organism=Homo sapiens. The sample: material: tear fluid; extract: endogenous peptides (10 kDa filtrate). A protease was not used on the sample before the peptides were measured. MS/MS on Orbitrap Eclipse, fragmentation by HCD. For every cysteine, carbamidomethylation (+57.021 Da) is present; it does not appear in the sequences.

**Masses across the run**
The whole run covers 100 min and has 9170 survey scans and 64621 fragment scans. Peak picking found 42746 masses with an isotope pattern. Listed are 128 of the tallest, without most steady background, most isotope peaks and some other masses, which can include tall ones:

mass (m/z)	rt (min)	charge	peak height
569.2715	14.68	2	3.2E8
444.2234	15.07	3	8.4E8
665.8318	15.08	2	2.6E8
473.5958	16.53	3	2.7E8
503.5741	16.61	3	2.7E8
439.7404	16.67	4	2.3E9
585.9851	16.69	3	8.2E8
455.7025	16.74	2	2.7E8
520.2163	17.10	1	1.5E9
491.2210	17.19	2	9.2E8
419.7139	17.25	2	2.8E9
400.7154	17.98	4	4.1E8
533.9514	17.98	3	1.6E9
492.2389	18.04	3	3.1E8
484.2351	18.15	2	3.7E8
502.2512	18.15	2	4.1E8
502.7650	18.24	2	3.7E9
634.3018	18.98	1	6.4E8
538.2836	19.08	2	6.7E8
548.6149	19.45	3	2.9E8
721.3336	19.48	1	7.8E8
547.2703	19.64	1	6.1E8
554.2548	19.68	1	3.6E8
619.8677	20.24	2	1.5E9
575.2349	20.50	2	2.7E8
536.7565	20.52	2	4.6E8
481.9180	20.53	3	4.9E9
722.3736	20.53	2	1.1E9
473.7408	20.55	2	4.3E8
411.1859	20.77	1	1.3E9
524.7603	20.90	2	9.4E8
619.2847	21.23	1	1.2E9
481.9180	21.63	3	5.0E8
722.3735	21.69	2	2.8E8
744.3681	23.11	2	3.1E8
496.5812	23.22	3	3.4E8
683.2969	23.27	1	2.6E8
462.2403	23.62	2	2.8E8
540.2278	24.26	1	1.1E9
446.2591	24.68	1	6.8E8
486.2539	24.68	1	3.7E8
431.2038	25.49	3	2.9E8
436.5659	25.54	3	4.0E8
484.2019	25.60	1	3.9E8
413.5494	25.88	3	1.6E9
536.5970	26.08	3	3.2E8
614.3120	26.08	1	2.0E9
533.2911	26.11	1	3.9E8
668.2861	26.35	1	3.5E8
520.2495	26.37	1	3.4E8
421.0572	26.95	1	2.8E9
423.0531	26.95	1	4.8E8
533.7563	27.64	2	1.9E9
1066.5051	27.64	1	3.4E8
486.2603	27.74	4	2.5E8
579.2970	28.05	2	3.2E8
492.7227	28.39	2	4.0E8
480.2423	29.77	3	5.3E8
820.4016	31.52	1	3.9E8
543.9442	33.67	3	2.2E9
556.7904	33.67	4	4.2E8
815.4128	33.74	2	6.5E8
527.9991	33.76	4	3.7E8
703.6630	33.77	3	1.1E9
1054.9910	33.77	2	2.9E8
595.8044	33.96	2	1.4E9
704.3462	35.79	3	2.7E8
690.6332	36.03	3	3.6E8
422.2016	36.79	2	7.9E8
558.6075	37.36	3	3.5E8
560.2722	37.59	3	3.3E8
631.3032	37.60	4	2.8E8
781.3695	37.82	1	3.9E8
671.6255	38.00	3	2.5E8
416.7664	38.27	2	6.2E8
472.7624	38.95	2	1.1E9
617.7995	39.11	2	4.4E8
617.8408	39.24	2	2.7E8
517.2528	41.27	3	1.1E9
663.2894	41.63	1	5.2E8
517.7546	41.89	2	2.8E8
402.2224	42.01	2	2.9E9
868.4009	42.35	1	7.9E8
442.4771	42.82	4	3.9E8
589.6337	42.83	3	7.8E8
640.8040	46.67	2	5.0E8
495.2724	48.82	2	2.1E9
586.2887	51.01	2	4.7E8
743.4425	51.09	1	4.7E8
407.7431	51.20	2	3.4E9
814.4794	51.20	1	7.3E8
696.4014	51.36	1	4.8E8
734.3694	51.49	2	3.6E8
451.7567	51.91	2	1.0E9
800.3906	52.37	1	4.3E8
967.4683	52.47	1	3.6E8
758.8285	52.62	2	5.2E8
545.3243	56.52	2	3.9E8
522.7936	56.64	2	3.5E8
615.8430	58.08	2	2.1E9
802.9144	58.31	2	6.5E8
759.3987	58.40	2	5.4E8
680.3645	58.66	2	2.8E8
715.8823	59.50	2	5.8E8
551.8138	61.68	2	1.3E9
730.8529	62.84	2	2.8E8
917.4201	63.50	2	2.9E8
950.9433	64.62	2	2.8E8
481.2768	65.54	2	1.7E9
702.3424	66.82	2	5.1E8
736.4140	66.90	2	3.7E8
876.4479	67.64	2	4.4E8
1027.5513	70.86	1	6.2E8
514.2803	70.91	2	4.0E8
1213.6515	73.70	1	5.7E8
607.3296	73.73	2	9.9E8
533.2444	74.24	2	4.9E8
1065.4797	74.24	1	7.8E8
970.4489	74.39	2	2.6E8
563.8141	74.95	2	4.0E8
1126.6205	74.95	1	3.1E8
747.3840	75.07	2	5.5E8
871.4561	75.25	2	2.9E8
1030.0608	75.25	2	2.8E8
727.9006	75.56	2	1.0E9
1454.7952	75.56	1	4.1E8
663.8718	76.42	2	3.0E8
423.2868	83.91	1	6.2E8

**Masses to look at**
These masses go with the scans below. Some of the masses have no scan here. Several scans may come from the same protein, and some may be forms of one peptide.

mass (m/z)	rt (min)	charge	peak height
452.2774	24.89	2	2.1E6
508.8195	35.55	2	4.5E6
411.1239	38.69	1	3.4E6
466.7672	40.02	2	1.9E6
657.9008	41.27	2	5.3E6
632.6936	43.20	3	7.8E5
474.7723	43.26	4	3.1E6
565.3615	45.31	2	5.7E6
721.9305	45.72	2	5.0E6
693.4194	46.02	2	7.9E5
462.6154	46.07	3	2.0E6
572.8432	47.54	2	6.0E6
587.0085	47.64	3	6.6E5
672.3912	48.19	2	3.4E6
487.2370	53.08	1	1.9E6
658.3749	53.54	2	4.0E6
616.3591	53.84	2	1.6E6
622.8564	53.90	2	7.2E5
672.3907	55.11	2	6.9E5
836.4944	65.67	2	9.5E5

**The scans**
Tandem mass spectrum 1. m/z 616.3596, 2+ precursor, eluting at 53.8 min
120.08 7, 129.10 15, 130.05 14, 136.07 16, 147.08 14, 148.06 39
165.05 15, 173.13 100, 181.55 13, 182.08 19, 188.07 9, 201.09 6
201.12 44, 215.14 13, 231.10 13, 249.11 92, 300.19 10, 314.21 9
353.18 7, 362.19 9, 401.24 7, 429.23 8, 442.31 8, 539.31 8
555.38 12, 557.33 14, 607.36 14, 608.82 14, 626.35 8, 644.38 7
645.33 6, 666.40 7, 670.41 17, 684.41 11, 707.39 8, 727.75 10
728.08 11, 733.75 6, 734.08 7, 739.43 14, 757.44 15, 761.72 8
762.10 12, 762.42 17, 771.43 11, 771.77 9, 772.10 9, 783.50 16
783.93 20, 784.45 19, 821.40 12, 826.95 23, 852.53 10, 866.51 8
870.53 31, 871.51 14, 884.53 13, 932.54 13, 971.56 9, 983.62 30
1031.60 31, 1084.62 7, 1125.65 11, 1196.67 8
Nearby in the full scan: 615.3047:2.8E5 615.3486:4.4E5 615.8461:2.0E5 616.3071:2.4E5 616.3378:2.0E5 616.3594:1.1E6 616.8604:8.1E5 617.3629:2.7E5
Likeliest peptide: SIVEKSILLTE, probability 99%
Protein: Extracellular glycoprotein lacritin (LACRT, Q9GZZ8)
Fragment annotation:
- 130.05: y1-18
- 148.06: y1
- 173.13: a2
- 201.12: b2
- 215.14: LT internal
- 231.10: y2-18
- 249.11: y2
- 300.19: b3
- 314.21: SIL internal
- 362.19: y3
- 429.23: b4
- 539.31: b5-18
- 557.33: b5
- 607.36: parent-18^2
- 626.35: b6-18
- 739.43: b7-18
- 757.44: b7
- 852.53: b8-18
- 870.53: b8
- 932.54: y8
- 983.62: b9
- 1031.60: y9

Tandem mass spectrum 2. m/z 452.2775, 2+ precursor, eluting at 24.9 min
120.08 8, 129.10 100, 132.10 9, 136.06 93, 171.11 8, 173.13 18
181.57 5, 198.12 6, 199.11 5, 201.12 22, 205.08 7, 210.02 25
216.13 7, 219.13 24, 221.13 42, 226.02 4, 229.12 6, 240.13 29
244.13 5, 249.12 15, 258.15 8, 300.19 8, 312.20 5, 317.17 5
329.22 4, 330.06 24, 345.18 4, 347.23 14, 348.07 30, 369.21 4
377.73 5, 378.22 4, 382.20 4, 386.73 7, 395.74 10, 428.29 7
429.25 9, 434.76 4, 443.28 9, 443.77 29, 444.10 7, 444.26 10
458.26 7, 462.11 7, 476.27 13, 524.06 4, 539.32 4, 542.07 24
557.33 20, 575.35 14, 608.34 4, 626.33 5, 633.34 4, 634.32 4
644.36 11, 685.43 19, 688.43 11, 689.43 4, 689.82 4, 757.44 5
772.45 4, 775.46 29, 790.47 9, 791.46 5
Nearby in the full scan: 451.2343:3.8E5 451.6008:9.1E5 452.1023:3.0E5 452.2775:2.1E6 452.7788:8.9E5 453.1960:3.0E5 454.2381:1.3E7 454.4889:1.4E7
Likeliest peptide: KSIVEKSI, probability 99%
Protein: Extracellular glycoprotein lacritin (LACRT, Q9GZZ8)
Fragment annotation:
- 132.10: y1
- 198.12: b2-18
- 199.11: b2-17
- 201.12: y2-18
- 216.13: b2
- 219.13: y2
- 300.19: SIV internal
- 312.20: b3-17
- 329.22: b3
- 347.23: y3
- 377.73: b7-18^2
- 378.22: b7-17^2
- 386.73: b7^2
- 428.29: b4
- 443.28: parent-18^2
- 443.77: parent-17^2
- 458.26: y4-18
- 476.27: y4
- 539.32: b5-18
- 557.33: b5
- 575.35: y5
- 685.43: b6
- 688.43: y6
- 757.44: y7-18
- 772.45: b7
- 775.46: y7

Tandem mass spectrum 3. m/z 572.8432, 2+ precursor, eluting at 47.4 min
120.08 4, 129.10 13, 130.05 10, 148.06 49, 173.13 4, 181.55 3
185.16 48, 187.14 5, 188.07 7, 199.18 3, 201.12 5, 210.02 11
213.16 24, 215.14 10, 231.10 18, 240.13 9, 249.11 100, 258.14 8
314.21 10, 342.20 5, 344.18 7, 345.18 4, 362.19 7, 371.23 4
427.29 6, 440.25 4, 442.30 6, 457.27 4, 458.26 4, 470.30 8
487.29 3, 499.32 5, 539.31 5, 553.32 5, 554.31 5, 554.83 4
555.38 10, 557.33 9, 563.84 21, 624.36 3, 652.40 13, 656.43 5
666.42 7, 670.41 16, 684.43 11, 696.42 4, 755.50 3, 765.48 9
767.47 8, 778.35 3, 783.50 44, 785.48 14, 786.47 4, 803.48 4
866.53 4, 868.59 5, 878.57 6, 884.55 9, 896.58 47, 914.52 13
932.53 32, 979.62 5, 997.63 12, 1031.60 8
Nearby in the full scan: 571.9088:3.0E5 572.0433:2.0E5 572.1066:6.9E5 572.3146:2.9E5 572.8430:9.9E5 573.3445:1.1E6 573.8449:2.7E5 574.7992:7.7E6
Relative to scan 1, the neutral mass is about 87.03 Da lighter. Recurring here: that scan's y1, y2, y3, y8 and y9. Moved by the same mass: that scan's b3 to 213.16 (b2 here), b4 to 342.20 (b3 here), b5 to 470.30 (b4 here), b7 to 670.41 (b6 here), b8 to 783.50 (b7 here).
Likeliest peptide: IVEKSILLTE, probability 99%
Protein: Extracellular glycoprotein lacritin (LACRT, Q9GZZ8)
Fragment annotation:
- 130.05: y1-18
- 148.06: y1
- 173.13: SI-28 internal
- 185.16: a2
- 187.14: LT-28 internal
- 201.12: SI internal
- 213.16: b2
- 215.14: LT internal
- 231.10: y2-18
- 240.13: EK-18 internal
- 249.11: y2
- 258.14: EK internal
- 314.21: a3
- 342.20: b3
- 344.18: y3-18
- 345.18: EKS internal
- 362.19: y3
- 427.29: SILL internal
- 442.30: a4
- 457.27: y4-18
- 458.26: y8-17^2
- 470.30: b4
- 499.32: b9^2
- 539.31: b5-18
- 557.33: b5
- 563.84: parent-18^2
- 652.40: b6-18
- 670.41: b6
- 755.50: a7
- 765.48: b7-18
- 783.50: b7
- 785.48: y7-18
- 786.47: y7-17
- 803.48: y7
- 868.59: a8
- 878.57: b8-18
- 896.58: b8
- 914.52: y8-18
- 932.53: y8
- 979.62: b9-18
- 997.63: b9
- 1031.60: y9

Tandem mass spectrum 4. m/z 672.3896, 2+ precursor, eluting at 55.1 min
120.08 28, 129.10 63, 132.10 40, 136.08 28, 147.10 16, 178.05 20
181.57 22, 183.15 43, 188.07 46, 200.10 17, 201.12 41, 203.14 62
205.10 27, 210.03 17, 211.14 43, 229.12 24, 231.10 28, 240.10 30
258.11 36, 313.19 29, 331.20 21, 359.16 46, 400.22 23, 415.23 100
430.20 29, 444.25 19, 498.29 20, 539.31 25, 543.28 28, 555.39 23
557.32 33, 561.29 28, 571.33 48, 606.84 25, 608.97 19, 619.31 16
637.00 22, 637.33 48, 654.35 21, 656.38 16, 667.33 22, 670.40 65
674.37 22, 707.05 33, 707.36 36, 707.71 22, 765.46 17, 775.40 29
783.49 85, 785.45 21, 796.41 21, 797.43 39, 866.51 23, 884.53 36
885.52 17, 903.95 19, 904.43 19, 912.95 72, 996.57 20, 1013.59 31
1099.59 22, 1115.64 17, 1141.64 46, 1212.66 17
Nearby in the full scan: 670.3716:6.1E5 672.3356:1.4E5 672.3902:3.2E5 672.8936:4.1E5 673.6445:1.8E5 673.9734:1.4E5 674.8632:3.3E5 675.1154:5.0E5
Likeliest peptide: VEKSILLTEQAL, probability 99%
Protein: Extracellular glycoprotein lacritin (LACRT, Q9GZZ8)
Fragment annotation:
- 132.10: y1
- 201.12: a2
- 203.14: y2
- 229.12: b2
- 313.19: y3-18
- 331.20: y3
- 359.16: TEQ internal
- 444.25: b4
- 498.29: b9-18^2
- 539.31: b5-18
- 543.28: y5-18
- 557.32: b5
- 561.29: y5
- 571.33: b10^2
- 606.84: b11^2
- 670.40: b6
- 674.37: y6
- 783.49: b7
- 884.53: b8
- 996.57: b9-17
- 1013.59: b9
- 1115.64: y10
- 1141.64: b10
- 1212.66: b11

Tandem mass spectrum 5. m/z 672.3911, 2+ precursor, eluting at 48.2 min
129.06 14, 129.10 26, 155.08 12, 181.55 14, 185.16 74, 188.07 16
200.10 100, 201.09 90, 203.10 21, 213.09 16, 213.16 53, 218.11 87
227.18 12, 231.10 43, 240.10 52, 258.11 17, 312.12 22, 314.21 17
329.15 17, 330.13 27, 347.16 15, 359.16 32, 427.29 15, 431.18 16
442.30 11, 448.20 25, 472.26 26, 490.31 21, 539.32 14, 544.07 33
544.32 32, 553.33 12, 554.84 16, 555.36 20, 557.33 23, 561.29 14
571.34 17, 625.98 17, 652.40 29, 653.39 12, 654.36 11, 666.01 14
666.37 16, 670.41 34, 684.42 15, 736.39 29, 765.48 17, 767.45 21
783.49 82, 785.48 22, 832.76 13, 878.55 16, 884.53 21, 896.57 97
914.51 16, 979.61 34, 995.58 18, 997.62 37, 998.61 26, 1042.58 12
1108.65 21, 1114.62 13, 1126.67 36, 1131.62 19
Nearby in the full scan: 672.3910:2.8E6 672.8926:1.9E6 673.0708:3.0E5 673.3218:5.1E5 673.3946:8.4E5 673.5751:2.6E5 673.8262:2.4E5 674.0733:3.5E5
Against scan 3, the neutral mass is about 199.10 Da heavier. The peaks in common include scan 3's b2, b5, b6, b7, b8 and b9. Shifted by that mass: that scan's y1 to 347.16 (y3 here), y2 to 448.20 (y4 here), y3 to 561.29 (y5 here), y8 to 1131.62 (y10 here).
Likeliest peptide: IVEKSILLTEQA, probability 99%
Protein: Extracellular glycoprotein lacritin (LACRT, Q9GZZ8)
Fragment annotation:
- 185.16: a2
- 200.10: y2-18
- 201.09: y2-17
- 203.10: TE-28 internal
- 213.09: TE-18 internal
- 213.16: b2
- 218.11: y2
- 227.18: IL internal
- 231.10: TE internal
- 240.10: EQ-18 internal
- 258.11: EQ internal
- 314.21: a3
- 329.15: y3-18
- 330.13: y3-17
- 347.16: y3
- 359.16: TEQ internal
- 427.29: SILL internal
- 431.18: y4-17
- 442.30: KSIL internal
- 448.20: y4
- 490.31: b9-18^2
- 539.32: b5-18
- 554.84: b10-18^2
- 557.33: b5
- 561.29: y5
- 652.40: b6-18
- 653.39: b6-17
- 670.41: b6
- 765.48: b7-18
- 783.49: b7
- 896.57: b8
- 979.61: b9-18
- 997.62: b9
- 1108.65: b10-18
- 1126.67: b10
- 1131.62: y10

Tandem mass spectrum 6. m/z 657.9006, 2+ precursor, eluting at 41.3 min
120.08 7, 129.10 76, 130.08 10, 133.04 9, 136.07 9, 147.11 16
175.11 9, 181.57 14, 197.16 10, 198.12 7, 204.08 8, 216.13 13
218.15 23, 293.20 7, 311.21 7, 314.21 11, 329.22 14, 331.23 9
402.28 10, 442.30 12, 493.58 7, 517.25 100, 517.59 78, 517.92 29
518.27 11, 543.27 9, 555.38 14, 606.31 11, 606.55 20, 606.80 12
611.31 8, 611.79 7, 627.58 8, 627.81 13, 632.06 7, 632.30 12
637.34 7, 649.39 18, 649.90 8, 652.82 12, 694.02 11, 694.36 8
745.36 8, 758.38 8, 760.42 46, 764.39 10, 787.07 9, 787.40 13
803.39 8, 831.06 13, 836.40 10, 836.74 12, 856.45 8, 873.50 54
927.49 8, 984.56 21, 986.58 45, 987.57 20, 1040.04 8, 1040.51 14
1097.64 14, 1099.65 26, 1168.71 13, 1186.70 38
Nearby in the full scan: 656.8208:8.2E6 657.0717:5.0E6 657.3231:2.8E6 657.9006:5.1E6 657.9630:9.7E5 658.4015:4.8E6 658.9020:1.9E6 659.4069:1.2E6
Likeliest peptide: KSILLTEQALAK, probability 99%
Protein: Extracellular glycoprotein lacritin (LACRT, Q9GZZ8)
Fragment annotation:
- 129.10: y1-18
- 130.08: y1-17
- 147.11: y1
- 198.12: b2-18
- 216.13: b2
- 218.15: y2
- 311.21: b3-18
- 314.21: y3-17
- 329.22: b3
- 331.23: y3
- 442.30: b4
- 555.38: b5
- 649.39: parent-17^2
- 760.42: y7
- 873.50: y8
- 984.56: b9
- 986.58: y9
- 1097.64: b10
- 1099.65: y10
- 1186.70: y11

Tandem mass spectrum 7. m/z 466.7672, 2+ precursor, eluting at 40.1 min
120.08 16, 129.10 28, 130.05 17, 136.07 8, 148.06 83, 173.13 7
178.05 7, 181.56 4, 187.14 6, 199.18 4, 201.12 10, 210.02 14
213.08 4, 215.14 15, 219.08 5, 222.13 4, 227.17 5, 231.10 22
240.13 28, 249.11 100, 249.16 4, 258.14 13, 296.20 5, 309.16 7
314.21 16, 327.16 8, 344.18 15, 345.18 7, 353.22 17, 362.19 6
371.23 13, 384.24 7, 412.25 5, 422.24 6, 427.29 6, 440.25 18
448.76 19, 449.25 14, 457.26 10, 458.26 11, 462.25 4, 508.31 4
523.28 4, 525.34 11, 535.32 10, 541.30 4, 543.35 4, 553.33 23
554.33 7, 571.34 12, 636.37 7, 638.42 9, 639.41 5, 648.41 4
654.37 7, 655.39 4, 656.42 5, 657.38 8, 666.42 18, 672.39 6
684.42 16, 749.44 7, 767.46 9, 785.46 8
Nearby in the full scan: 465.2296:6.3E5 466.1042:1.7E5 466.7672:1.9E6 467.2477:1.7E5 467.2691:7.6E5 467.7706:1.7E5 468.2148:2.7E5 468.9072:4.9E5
Compared with scan 3, this peptide measures about 212.15 Da lighter. Shared peaks include scan 3's y1, y2 and y3. Shifted by that mass: that scan's b4 to 258.14 (b2 here), b5 to 345.18 (b3 here), b6 to 458.26 (b4 here), b7 to 571.34 (b5 here), b8 to 684.42 (b6 here).
Likeliest peptide: EKSILLTE, probability 98%
Protein: Extracellular glycoprotein lacritin (LACRT, Q9GZZ8)
Fragment annotation:
- 130.05: y1-18
- 148.06: y1
- 173.13: SI-28 internal
- 187.14: LT-28 internal
- 199.18: IL-28 internal
- 201.12: SI internal
- 215.14: LT internal
- 227.17: IL internal
- 231.10: y2-18
- 240.13: b2-18
- 249.11: y2
- 258.14: b2
- 296.20: SIL-18 internal
- 314.21: SIL internal
- 327.16: b3-18
- 344.18: y3-18
- 345.18: b3
- 362.19: y3
- 384.24: b7-18^2
- 427.29: SILL internal
- 440.25: b4-18
- 457.26: y4-18
- 458.26: b4
- 543.35: a5
- 553.33: b5-18
- 571.34: b5
- 657.38: y6-18
- 666.42: b6-18
- 684.42: b6
- 767.46: b7-18

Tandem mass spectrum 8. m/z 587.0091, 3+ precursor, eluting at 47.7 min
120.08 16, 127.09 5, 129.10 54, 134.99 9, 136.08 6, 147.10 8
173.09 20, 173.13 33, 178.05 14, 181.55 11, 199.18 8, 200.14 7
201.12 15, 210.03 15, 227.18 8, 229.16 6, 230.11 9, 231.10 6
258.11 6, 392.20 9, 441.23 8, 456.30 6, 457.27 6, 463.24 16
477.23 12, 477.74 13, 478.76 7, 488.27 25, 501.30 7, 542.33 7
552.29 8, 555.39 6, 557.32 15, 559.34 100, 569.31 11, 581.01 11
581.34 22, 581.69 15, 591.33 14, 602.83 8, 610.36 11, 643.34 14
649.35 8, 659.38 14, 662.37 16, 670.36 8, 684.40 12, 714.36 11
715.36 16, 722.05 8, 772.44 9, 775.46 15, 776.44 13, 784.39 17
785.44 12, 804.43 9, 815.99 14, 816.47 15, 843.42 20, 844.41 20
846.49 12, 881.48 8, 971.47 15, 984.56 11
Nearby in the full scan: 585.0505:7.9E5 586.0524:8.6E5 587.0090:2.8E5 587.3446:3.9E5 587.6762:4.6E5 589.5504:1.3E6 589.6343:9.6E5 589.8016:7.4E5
Relative to scan 6, this peptide measures about 444.22 Da heavier. Shared peaks include scan 6's b5 and b9. Shifted by that mass: that scan's y1 to 591.33 (y6 here), y2 to 662.37 (y7 here), y3 to 775.46 (y8 here).
Likeliest peptide: KSILLTEQALAKAGKGM, probability 99%
Protein: Extracellular glycoprotein lacritin (LACRT, Q9GZZ8)
Fragment annotation:
- 392.20: y4
- 457.27: b8^2
- 463.24: y5
- 552.29: y11^2
- 555.39: b5
- 581.01: parent-18^3
- 581.34: parent-17^3
- 591.33: y6
- 602.83: y12^2
- 659.38: y13^2
- 662.37: y7
- 772.44: y15^2
- 775.46: y8
- 846.49: y9
- 984.56: b9

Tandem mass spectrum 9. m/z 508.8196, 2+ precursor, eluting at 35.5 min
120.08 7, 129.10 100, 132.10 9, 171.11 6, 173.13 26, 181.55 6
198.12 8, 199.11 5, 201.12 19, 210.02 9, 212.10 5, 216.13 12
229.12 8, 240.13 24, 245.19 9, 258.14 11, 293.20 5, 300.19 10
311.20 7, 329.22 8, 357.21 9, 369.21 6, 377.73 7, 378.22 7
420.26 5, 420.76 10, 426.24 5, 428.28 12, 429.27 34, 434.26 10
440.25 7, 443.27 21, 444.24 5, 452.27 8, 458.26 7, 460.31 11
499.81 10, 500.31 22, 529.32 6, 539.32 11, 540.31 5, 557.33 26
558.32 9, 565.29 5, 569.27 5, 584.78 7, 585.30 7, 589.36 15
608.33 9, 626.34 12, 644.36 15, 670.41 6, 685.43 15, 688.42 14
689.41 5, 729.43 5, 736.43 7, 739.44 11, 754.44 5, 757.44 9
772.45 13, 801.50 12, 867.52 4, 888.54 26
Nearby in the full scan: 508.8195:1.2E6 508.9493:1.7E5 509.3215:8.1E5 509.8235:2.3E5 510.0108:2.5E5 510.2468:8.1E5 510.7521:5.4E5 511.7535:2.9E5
Against scan 2, the neutral mass is about 113.08 Da heavier. Shared peaks include scan 2's b2, b3, b4, b5, b6, b7 and y1. Shifted by that mass, divided by the ion's charge: that scan's b7^2 to 443.27 (b8^2 here), y3 to 460.31 (y4 here), y4 to 589.36 (y5 here), y5 to 688.42 (y6 here), y6 to 801.50 (y7 here).
Likeliest peptide: KSIVEKSIL, probability 99%
Protein: Extracellular glycoprotein lacritin (LACRT, Q9GZZ8)
Fragment annotation:
- 132.10: y1
- 173.13: SI-28 internal
- 198.12: b2-18
- 199.11: b2-17
- 201.12: SI internal
- 216.13: b2
- 240.13: EK-18 internal
- 245.19: y2
- 258.14: EK internal
- 300.19: SIV internal
- 311.20: b3-18
- 329.22: b3
- 377.73: b7-18^2
- 378.22: b7-17^2
- 428.28: b4
- 434.26: b8-18^2
- 443.27: b8^2
- 444.24: VEKS internal
- 460.31: y4
- 499.81: parent-18^2
- 500.31: parent-17^2
- 539.32: b5-18
- 540.31: b5-17
- 557.33: b5
- 589.36: y5
- 670.41: y6-18
- 685.43: b6
- 688.42: y6
- 754.44: b7-18
- 772.45: b7
- 801.50: y7
- 867.52: b8-18
- 888.54: y8

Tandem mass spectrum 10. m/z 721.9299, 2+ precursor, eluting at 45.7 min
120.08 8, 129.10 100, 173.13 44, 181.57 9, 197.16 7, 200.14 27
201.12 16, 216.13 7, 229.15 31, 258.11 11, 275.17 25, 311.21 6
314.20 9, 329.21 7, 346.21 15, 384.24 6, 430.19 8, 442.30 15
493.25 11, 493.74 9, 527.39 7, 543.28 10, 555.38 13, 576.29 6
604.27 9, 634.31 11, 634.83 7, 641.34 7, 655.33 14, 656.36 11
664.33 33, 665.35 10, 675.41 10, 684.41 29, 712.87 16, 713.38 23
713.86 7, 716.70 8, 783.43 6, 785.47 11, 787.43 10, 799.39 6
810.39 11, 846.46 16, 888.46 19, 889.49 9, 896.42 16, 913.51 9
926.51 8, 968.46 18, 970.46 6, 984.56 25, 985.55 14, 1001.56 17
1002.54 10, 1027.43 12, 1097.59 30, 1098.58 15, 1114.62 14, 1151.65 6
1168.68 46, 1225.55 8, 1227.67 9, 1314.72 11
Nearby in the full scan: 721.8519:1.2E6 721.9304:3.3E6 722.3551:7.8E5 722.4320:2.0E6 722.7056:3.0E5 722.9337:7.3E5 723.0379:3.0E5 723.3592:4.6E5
Against scan 6, this peptide measures about 128.06 Da heavier. Recurring here: scan 6's b2, b3, b4, b5 and b9. Moved by the same mass: that scan's y1 to 275.17 (y3 here), y2 to 346.21 (y4 here), y7 to 888.46 (y9 here), y8 to 1001.56 (y10 here), y9 to 1114.62 (y11 here).
Likeliest peptide: KSILLTEQALAKAG, probability 99%
Protein: Extracellular glycoprotein lacritin (LACRT, Q9GZZ8)
Fragment annotation:
- 216.13: b2
- 275.17: y3
- 311.21: b3-18
- 314.20: SIL internal
- 329.21: b3
- 346.21: y4
- 442.30: b4
- 527.39: a5
- 555.38: b5
- 675.41: b13-18^2
- 684.41: b13^2
- 785.47: b7
- 787.43: y8
- 888.46: y9
- 913.51: b8
- 984.56: b9
- 1001.56: y10
- 1114.62: y11
- 1151.65: b11-17
- 1168.68: b11
- 1314.72: y13

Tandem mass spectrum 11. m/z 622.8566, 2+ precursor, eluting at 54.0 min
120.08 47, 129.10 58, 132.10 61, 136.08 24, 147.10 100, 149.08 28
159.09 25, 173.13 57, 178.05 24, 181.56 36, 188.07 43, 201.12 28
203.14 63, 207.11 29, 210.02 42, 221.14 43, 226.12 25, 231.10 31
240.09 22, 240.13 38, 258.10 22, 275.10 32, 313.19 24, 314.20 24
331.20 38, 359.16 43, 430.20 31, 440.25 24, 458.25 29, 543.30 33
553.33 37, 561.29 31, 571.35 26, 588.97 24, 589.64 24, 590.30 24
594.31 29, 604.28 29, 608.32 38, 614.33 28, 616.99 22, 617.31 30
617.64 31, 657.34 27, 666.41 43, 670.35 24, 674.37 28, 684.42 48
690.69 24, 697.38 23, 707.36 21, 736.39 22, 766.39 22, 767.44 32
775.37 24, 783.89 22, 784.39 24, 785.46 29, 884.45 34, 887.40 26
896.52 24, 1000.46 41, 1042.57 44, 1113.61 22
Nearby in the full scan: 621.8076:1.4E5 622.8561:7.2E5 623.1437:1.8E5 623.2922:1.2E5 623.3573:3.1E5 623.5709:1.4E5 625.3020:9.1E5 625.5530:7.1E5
Compared with scan 4, this peptide measures about 99.07 Da lighter. The peaks in common include that scan's y1, y2, y3, y5 and y6. Moved by the same mass: scan 4's b5 to 458.25 (b4 here), b6 to 571.35 (b5 here), b7 to 684.42 (b6 here), b8 to 785.46 (b7 here), b10 to 1042.57 (b9 here).
Likeliest peptide: EKSILLTEQAL, probability 99%
Protein: Extracellular glycoprotein lacritin (LACRT, Q9GZZ8)
Fragment annotation:
- 132.10: y1
- 203.14: y2
- 240.13: b2-18
- 314.20: SIL internal
- 331.20: y3
- 359.16: TEQ internal
- 440.25: b4-18
- 458.25: b4
- 553.33: b5-18
- 561.29: y5
- 571.35: b5
- 614.33: parent-17^2
- 657.34: y6-17
- 666.41: b6-18
- 674.37: y6
- 684.42: b6
- 785.46: b7
- 896.52: b8-18
- 1042.57: b9
- 1113.61: b10

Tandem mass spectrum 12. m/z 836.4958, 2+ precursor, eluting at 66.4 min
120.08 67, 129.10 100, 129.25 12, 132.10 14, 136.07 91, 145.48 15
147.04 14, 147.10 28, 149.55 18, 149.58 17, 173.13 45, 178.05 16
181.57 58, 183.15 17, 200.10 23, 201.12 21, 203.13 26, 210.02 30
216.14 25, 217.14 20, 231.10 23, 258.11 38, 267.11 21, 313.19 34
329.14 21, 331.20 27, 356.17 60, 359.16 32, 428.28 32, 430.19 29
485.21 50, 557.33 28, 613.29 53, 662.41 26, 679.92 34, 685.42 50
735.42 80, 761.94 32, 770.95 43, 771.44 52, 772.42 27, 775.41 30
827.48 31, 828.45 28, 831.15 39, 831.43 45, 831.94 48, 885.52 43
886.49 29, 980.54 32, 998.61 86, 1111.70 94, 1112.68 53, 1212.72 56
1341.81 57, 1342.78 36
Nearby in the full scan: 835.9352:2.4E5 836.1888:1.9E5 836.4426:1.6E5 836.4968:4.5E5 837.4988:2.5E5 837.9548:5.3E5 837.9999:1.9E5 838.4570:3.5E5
Compared with scan 4, this peptide measures about 328.21 Da heavier. Shared peaks include scan 4's y1 and y3. Shifted by that mass, divided by the ion's charge: scan 4's b2 to 557.33 (b5 here), b6 to 998.61 (b9 here), b7 to 1111.70 (b10 here), b9 to 1341.81 (b12 here), b10^2 to 735.42 (b13^2 here).
Likeliest peptide: KSIVEKSILLTEQAL, probability 99%
Protein: Extracellular glycoprotein lacritin (LACRT, Q9GZZ8)
Fragment annotation:
- 132.10: y1
- 216.14: b2
- 313.19: y3-18
- 329.14: EQA internal
- 331.20: y3
- 359.16: TEQ internal
- 428.28: b4
- 430.19: TEQA internal
- 557.33: b5
- 662.41: b12-18^2
- 685.42: b6
- 735.42: b13^2
- 761.94: b14-18^2
- 770.95: b14^2
- 827.48: parent-18^2
- 998.61: b9
- 1111.70: b10
- 1341.81: b12

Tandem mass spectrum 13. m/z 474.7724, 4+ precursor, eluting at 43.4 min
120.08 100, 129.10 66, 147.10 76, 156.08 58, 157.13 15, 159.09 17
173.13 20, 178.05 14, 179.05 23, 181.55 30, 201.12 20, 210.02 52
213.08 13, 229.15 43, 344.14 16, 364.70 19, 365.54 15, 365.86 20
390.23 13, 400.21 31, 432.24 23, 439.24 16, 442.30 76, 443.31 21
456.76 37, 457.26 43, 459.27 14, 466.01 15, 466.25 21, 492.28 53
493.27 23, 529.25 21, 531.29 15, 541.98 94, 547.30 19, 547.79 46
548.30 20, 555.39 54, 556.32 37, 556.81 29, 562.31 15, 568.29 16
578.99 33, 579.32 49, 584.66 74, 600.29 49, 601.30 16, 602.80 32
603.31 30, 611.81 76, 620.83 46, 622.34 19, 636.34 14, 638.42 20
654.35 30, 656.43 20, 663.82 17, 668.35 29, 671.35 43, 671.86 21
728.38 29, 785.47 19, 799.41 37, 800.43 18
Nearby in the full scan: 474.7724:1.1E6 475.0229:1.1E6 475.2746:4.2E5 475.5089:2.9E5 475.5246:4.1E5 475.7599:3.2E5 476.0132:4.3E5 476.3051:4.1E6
Against scan 8, this peptide measures about 137.06 Da heavier. Shared peaks include that scan's b5. Shifted by that mass, divided by the ion's charge: that scan's y4 to 529.25 (y5 here), y5 to 600.29 (y6 here), y6 to 728.38 (y7 here), y7 to 799.41 (y8 here), y11^2 to 620.83 (y12^2 here).
Likeliest peptide: KSILLTEQALAKAGKGMH, probability 99%
Protein: Extracellular glycoprotein lacritin (LACRT, Q9GZZ8)
Fragment annotation:
- 156.08: y1
- 344.14: y3
- 364.70: y7^2
- 400.21: y8^2
- 442.30: b4
- 456.76: y9^2
- 457.26: y9^2 M+1
- 492.28: y10^2
- 529.25: y5
- 547.79: y11-17^2
- 555.39: b5
- 600.29: y6
- 620.83: y12^2
- 638.42: b6-18
- 656.43: b6
- 671.35: y13^2
- 728.38: y7
- 785.47: b7
- 799.41: y8

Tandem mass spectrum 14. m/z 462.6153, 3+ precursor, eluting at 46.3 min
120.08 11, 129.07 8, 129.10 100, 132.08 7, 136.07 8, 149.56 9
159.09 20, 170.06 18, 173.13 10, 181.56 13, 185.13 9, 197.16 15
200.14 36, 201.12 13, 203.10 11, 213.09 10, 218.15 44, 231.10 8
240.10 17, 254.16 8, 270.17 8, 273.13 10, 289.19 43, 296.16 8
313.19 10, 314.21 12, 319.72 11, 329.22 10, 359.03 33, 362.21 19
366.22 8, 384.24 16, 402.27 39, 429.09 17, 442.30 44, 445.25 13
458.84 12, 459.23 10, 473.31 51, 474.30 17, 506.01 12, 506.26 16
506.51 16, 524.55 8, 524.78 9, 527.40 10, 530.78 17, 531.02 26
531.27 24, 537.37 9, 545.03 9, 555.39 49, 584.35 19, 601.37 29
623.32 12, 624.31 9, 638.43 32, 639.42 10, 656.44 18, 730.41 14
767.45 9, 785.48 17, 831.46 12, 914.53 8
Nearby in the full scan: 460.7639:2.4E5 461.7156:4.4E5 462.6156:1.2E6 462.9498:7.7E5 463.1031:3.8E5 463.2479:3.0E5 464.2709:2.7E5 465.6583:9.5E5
Compared with scan 10, this peptide measures about 57.02 Da lighter. Recurring here: scan 10's b3, b4, b5 and b7. Shifted by that mass: scan 10's y3 to 218.15 (y2 here), y4 to 289.19 (y3 here), y8 to 730.41 (y7 here), y9 to 831.46 (y8 here).
Likeliest peptide: KSILLTEQALAKA, probability 99%
Protein: Extracellular glycoprotein lacritin (LACRT, Q9GZZ8)
Fragment annotation:
- 185.13: AL internal
- 200.14: y2-18
- 201.12: y2-17
- 218.15: y2
- 289.19: y3
- 313.19: QAL internal
- 314.21: SIL internal
- 319.72: b6-18^2
- 329.22: b3
- 384.24: b7-18^2
- 402.27: y4
- 442.30: b4
- 473.31: y5
- 537.37: b5-18
- 555.39: b5
- 584.35: y6-17
- 601.37: y6
- 638.43: b6-18
- 639.42: b6-17
- 656.44: b6
- 730.41: y7
- 785.48: b7
- 831.46: y8

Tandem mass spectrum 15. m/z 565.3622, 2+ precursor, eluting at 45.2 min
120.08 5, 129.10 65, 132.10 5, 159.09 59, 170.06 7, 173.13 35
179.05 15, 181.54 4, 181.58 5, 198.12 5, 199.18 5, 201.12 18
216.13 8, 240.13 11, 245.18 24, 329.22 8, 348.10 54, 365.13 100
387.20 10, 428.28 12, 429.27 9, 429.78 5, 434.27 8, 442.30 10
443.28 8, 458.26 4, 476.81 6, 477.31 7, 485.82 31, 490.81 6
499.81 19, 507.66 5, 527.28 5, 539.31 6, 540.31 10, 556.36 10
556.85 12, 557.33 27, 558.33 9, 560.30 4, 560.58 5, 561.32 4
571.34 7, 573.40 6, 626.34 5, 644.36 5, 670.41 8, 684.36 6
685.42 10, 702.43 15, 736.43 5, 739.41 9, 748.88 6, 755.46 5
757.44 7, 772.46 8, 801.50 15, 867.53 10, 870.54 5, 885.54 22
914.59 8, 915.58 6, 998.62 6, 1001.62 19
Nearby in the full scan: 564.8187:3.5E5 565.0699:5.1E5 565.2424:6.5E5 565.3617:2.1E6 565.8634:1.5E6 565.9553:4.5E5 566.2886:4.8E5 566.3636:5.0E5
Relative to scan 9, the neutral mass is about 113.09 Da heavier. The peaks in common include that scan's b3, b4, b5, b6, b7, b8^2, y1 and y2. Moved by the same mass: scan 9's y4 to 573.40 (y5 here), y5 to 702.43 (y6 here), y6 to 801.50 (y7 here), y7 to 914.59 (y8 here), y8 to 1001.62 (y9 here).
Likeliest peptide: KSIVEKSILL, probability 99%
Protein: Extracellular glycoprotein lacritin (LACRT, Q9GZZ8)
Fragment annotation:
- 132.10: y1
- 198.12: b2-18
- 216.13: b2
- 245.18: y2
- 329.22: b3
- 428.28: b4
- 434.27: b8-18^2
- 442.30: KSIL internal
- 443.28: b8^2
- 458.26: EKSI internal
- 490.81: b9-18^2
- 499.81: b9^2
- 539.31: b5-18
- 540.31: b5-17
- 556.36: parent-18^2
- 556.85: parent-17^2
- 557.33: b5
- 573.40: y5
- 685.42: b6
- 702.43: y6
- 772.46: b7
- 801.50: y7
- 867.53: b8-18
- 885.54: b8
- 914.59: y8
- 998.62: b9
- 1001.62: y9

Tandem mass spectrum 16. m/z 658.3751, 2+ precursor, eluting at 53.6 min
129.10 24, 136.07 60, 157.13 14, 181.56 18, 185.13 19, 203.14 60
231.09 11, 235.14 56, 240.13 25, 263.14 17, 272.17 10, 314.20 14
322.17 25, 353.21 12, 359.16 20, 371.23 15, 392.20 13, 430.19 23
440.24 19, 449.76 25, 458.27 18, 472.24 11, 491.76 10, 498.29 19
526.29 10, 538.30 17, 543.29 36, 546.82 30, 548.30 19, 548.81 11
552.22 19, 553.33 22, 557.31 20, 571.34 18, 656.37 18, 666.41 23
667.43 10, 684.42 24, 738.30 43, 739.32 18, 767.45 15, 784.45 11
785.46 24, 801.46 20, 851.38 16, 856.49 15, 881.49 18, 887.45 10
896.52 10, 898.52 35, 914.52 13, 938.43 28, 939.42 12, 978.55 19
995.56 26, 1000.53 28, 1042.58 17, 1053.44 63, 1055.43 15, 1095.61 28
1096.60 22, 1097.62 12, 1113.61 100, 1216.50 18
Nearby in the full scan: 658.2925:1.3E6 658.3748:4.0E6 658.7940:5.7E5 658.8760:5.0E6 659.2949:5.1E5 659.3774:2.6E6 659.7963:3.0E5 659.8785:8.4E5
Relative to scan 11, this peptide measures about 71.04 Da heavier. The peaks in common include scan 11's b6, b7, b9 and b10. Moved by the same mass: scan 11's y1 to 203.14 (y2 here).
Likeliest peptide: EKSILLTEQALA, probability 98%
Protein: Extracellular glycoprotein lacritin (LACRT, Q9GZZ8)
Fragment annotation:
- 185.13: y2-18
- 203.14: y2
- 240.13: b2-18
- 314.20: SIL internal
- 359.16: TEQ internal
- 430.19: TEQA internal
- 440.24: b4-18
- 458.27: b4
- 472.24: LTEQ internal
- 548.30: b10-18^2
- 553.33: b5-18
- 557.31: b10^2
- 571.34: b5
- 666.41: b6-18
- 684.42: b6
- 785.46: b7
- 896.52: b8-18
- 914.52: b8
- 1042.58: b9
- 1095.61: b10-18
- 1096.60: b10-17
- 1113.61: b10

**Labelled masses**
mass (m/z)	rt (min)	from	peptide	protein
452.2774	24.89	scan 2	KSIVEKSI	LACRT
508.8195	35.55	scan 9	KSIVEKSIL	LACRT
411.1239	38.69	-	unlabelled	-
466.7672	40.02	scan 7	EKSILLTE	LACRT
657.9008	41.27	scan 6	KSILLTEQALAK	LACRT
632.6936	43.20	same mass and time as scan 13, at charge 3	KSILLTEQALAKAGKGMH	LACRT
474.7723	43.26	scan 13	KSILLTEQALAKAGKGMH	LACRT
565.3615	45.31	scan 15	KSIVEKSILL	LACRT
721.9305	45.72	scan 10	KSILLTEQALAKAG	LACRT
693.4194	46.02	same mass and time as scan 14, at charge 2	KSILLTEQALAKA	LACRT
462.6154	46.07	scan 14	KSILLTEQALAKA	LACRT
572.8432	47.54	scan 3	IVEKSILLTE	LACRT
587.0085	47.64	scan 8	KSILLTEQALAKAGKGM	LACRT
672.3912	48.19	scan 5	IVEKSILLTEQA	LACRT
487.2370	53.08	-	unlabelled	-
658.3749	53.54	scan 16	EKSILLTEQALA	LACRT
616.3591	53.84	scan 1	SIVEKSILLTE	LACRT
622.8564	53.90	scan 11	EKSILLTEQAL	LACRT
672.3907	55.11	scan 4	VEKSILLTEQAL	LACRT
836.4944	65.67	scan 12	KSIVEKSILLTEQAL	LACRT

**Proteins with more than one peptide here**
- Scans 1, 2, 3, 4, 5, 6, 7, 8, 9, 10, 11, 12, 13, 14, 15 and 16: 16 peptides of Extracellular glycoprotein lacritin (LACRT, Q9GZZ8). These scans cover residues 85-107 of its 138 residues.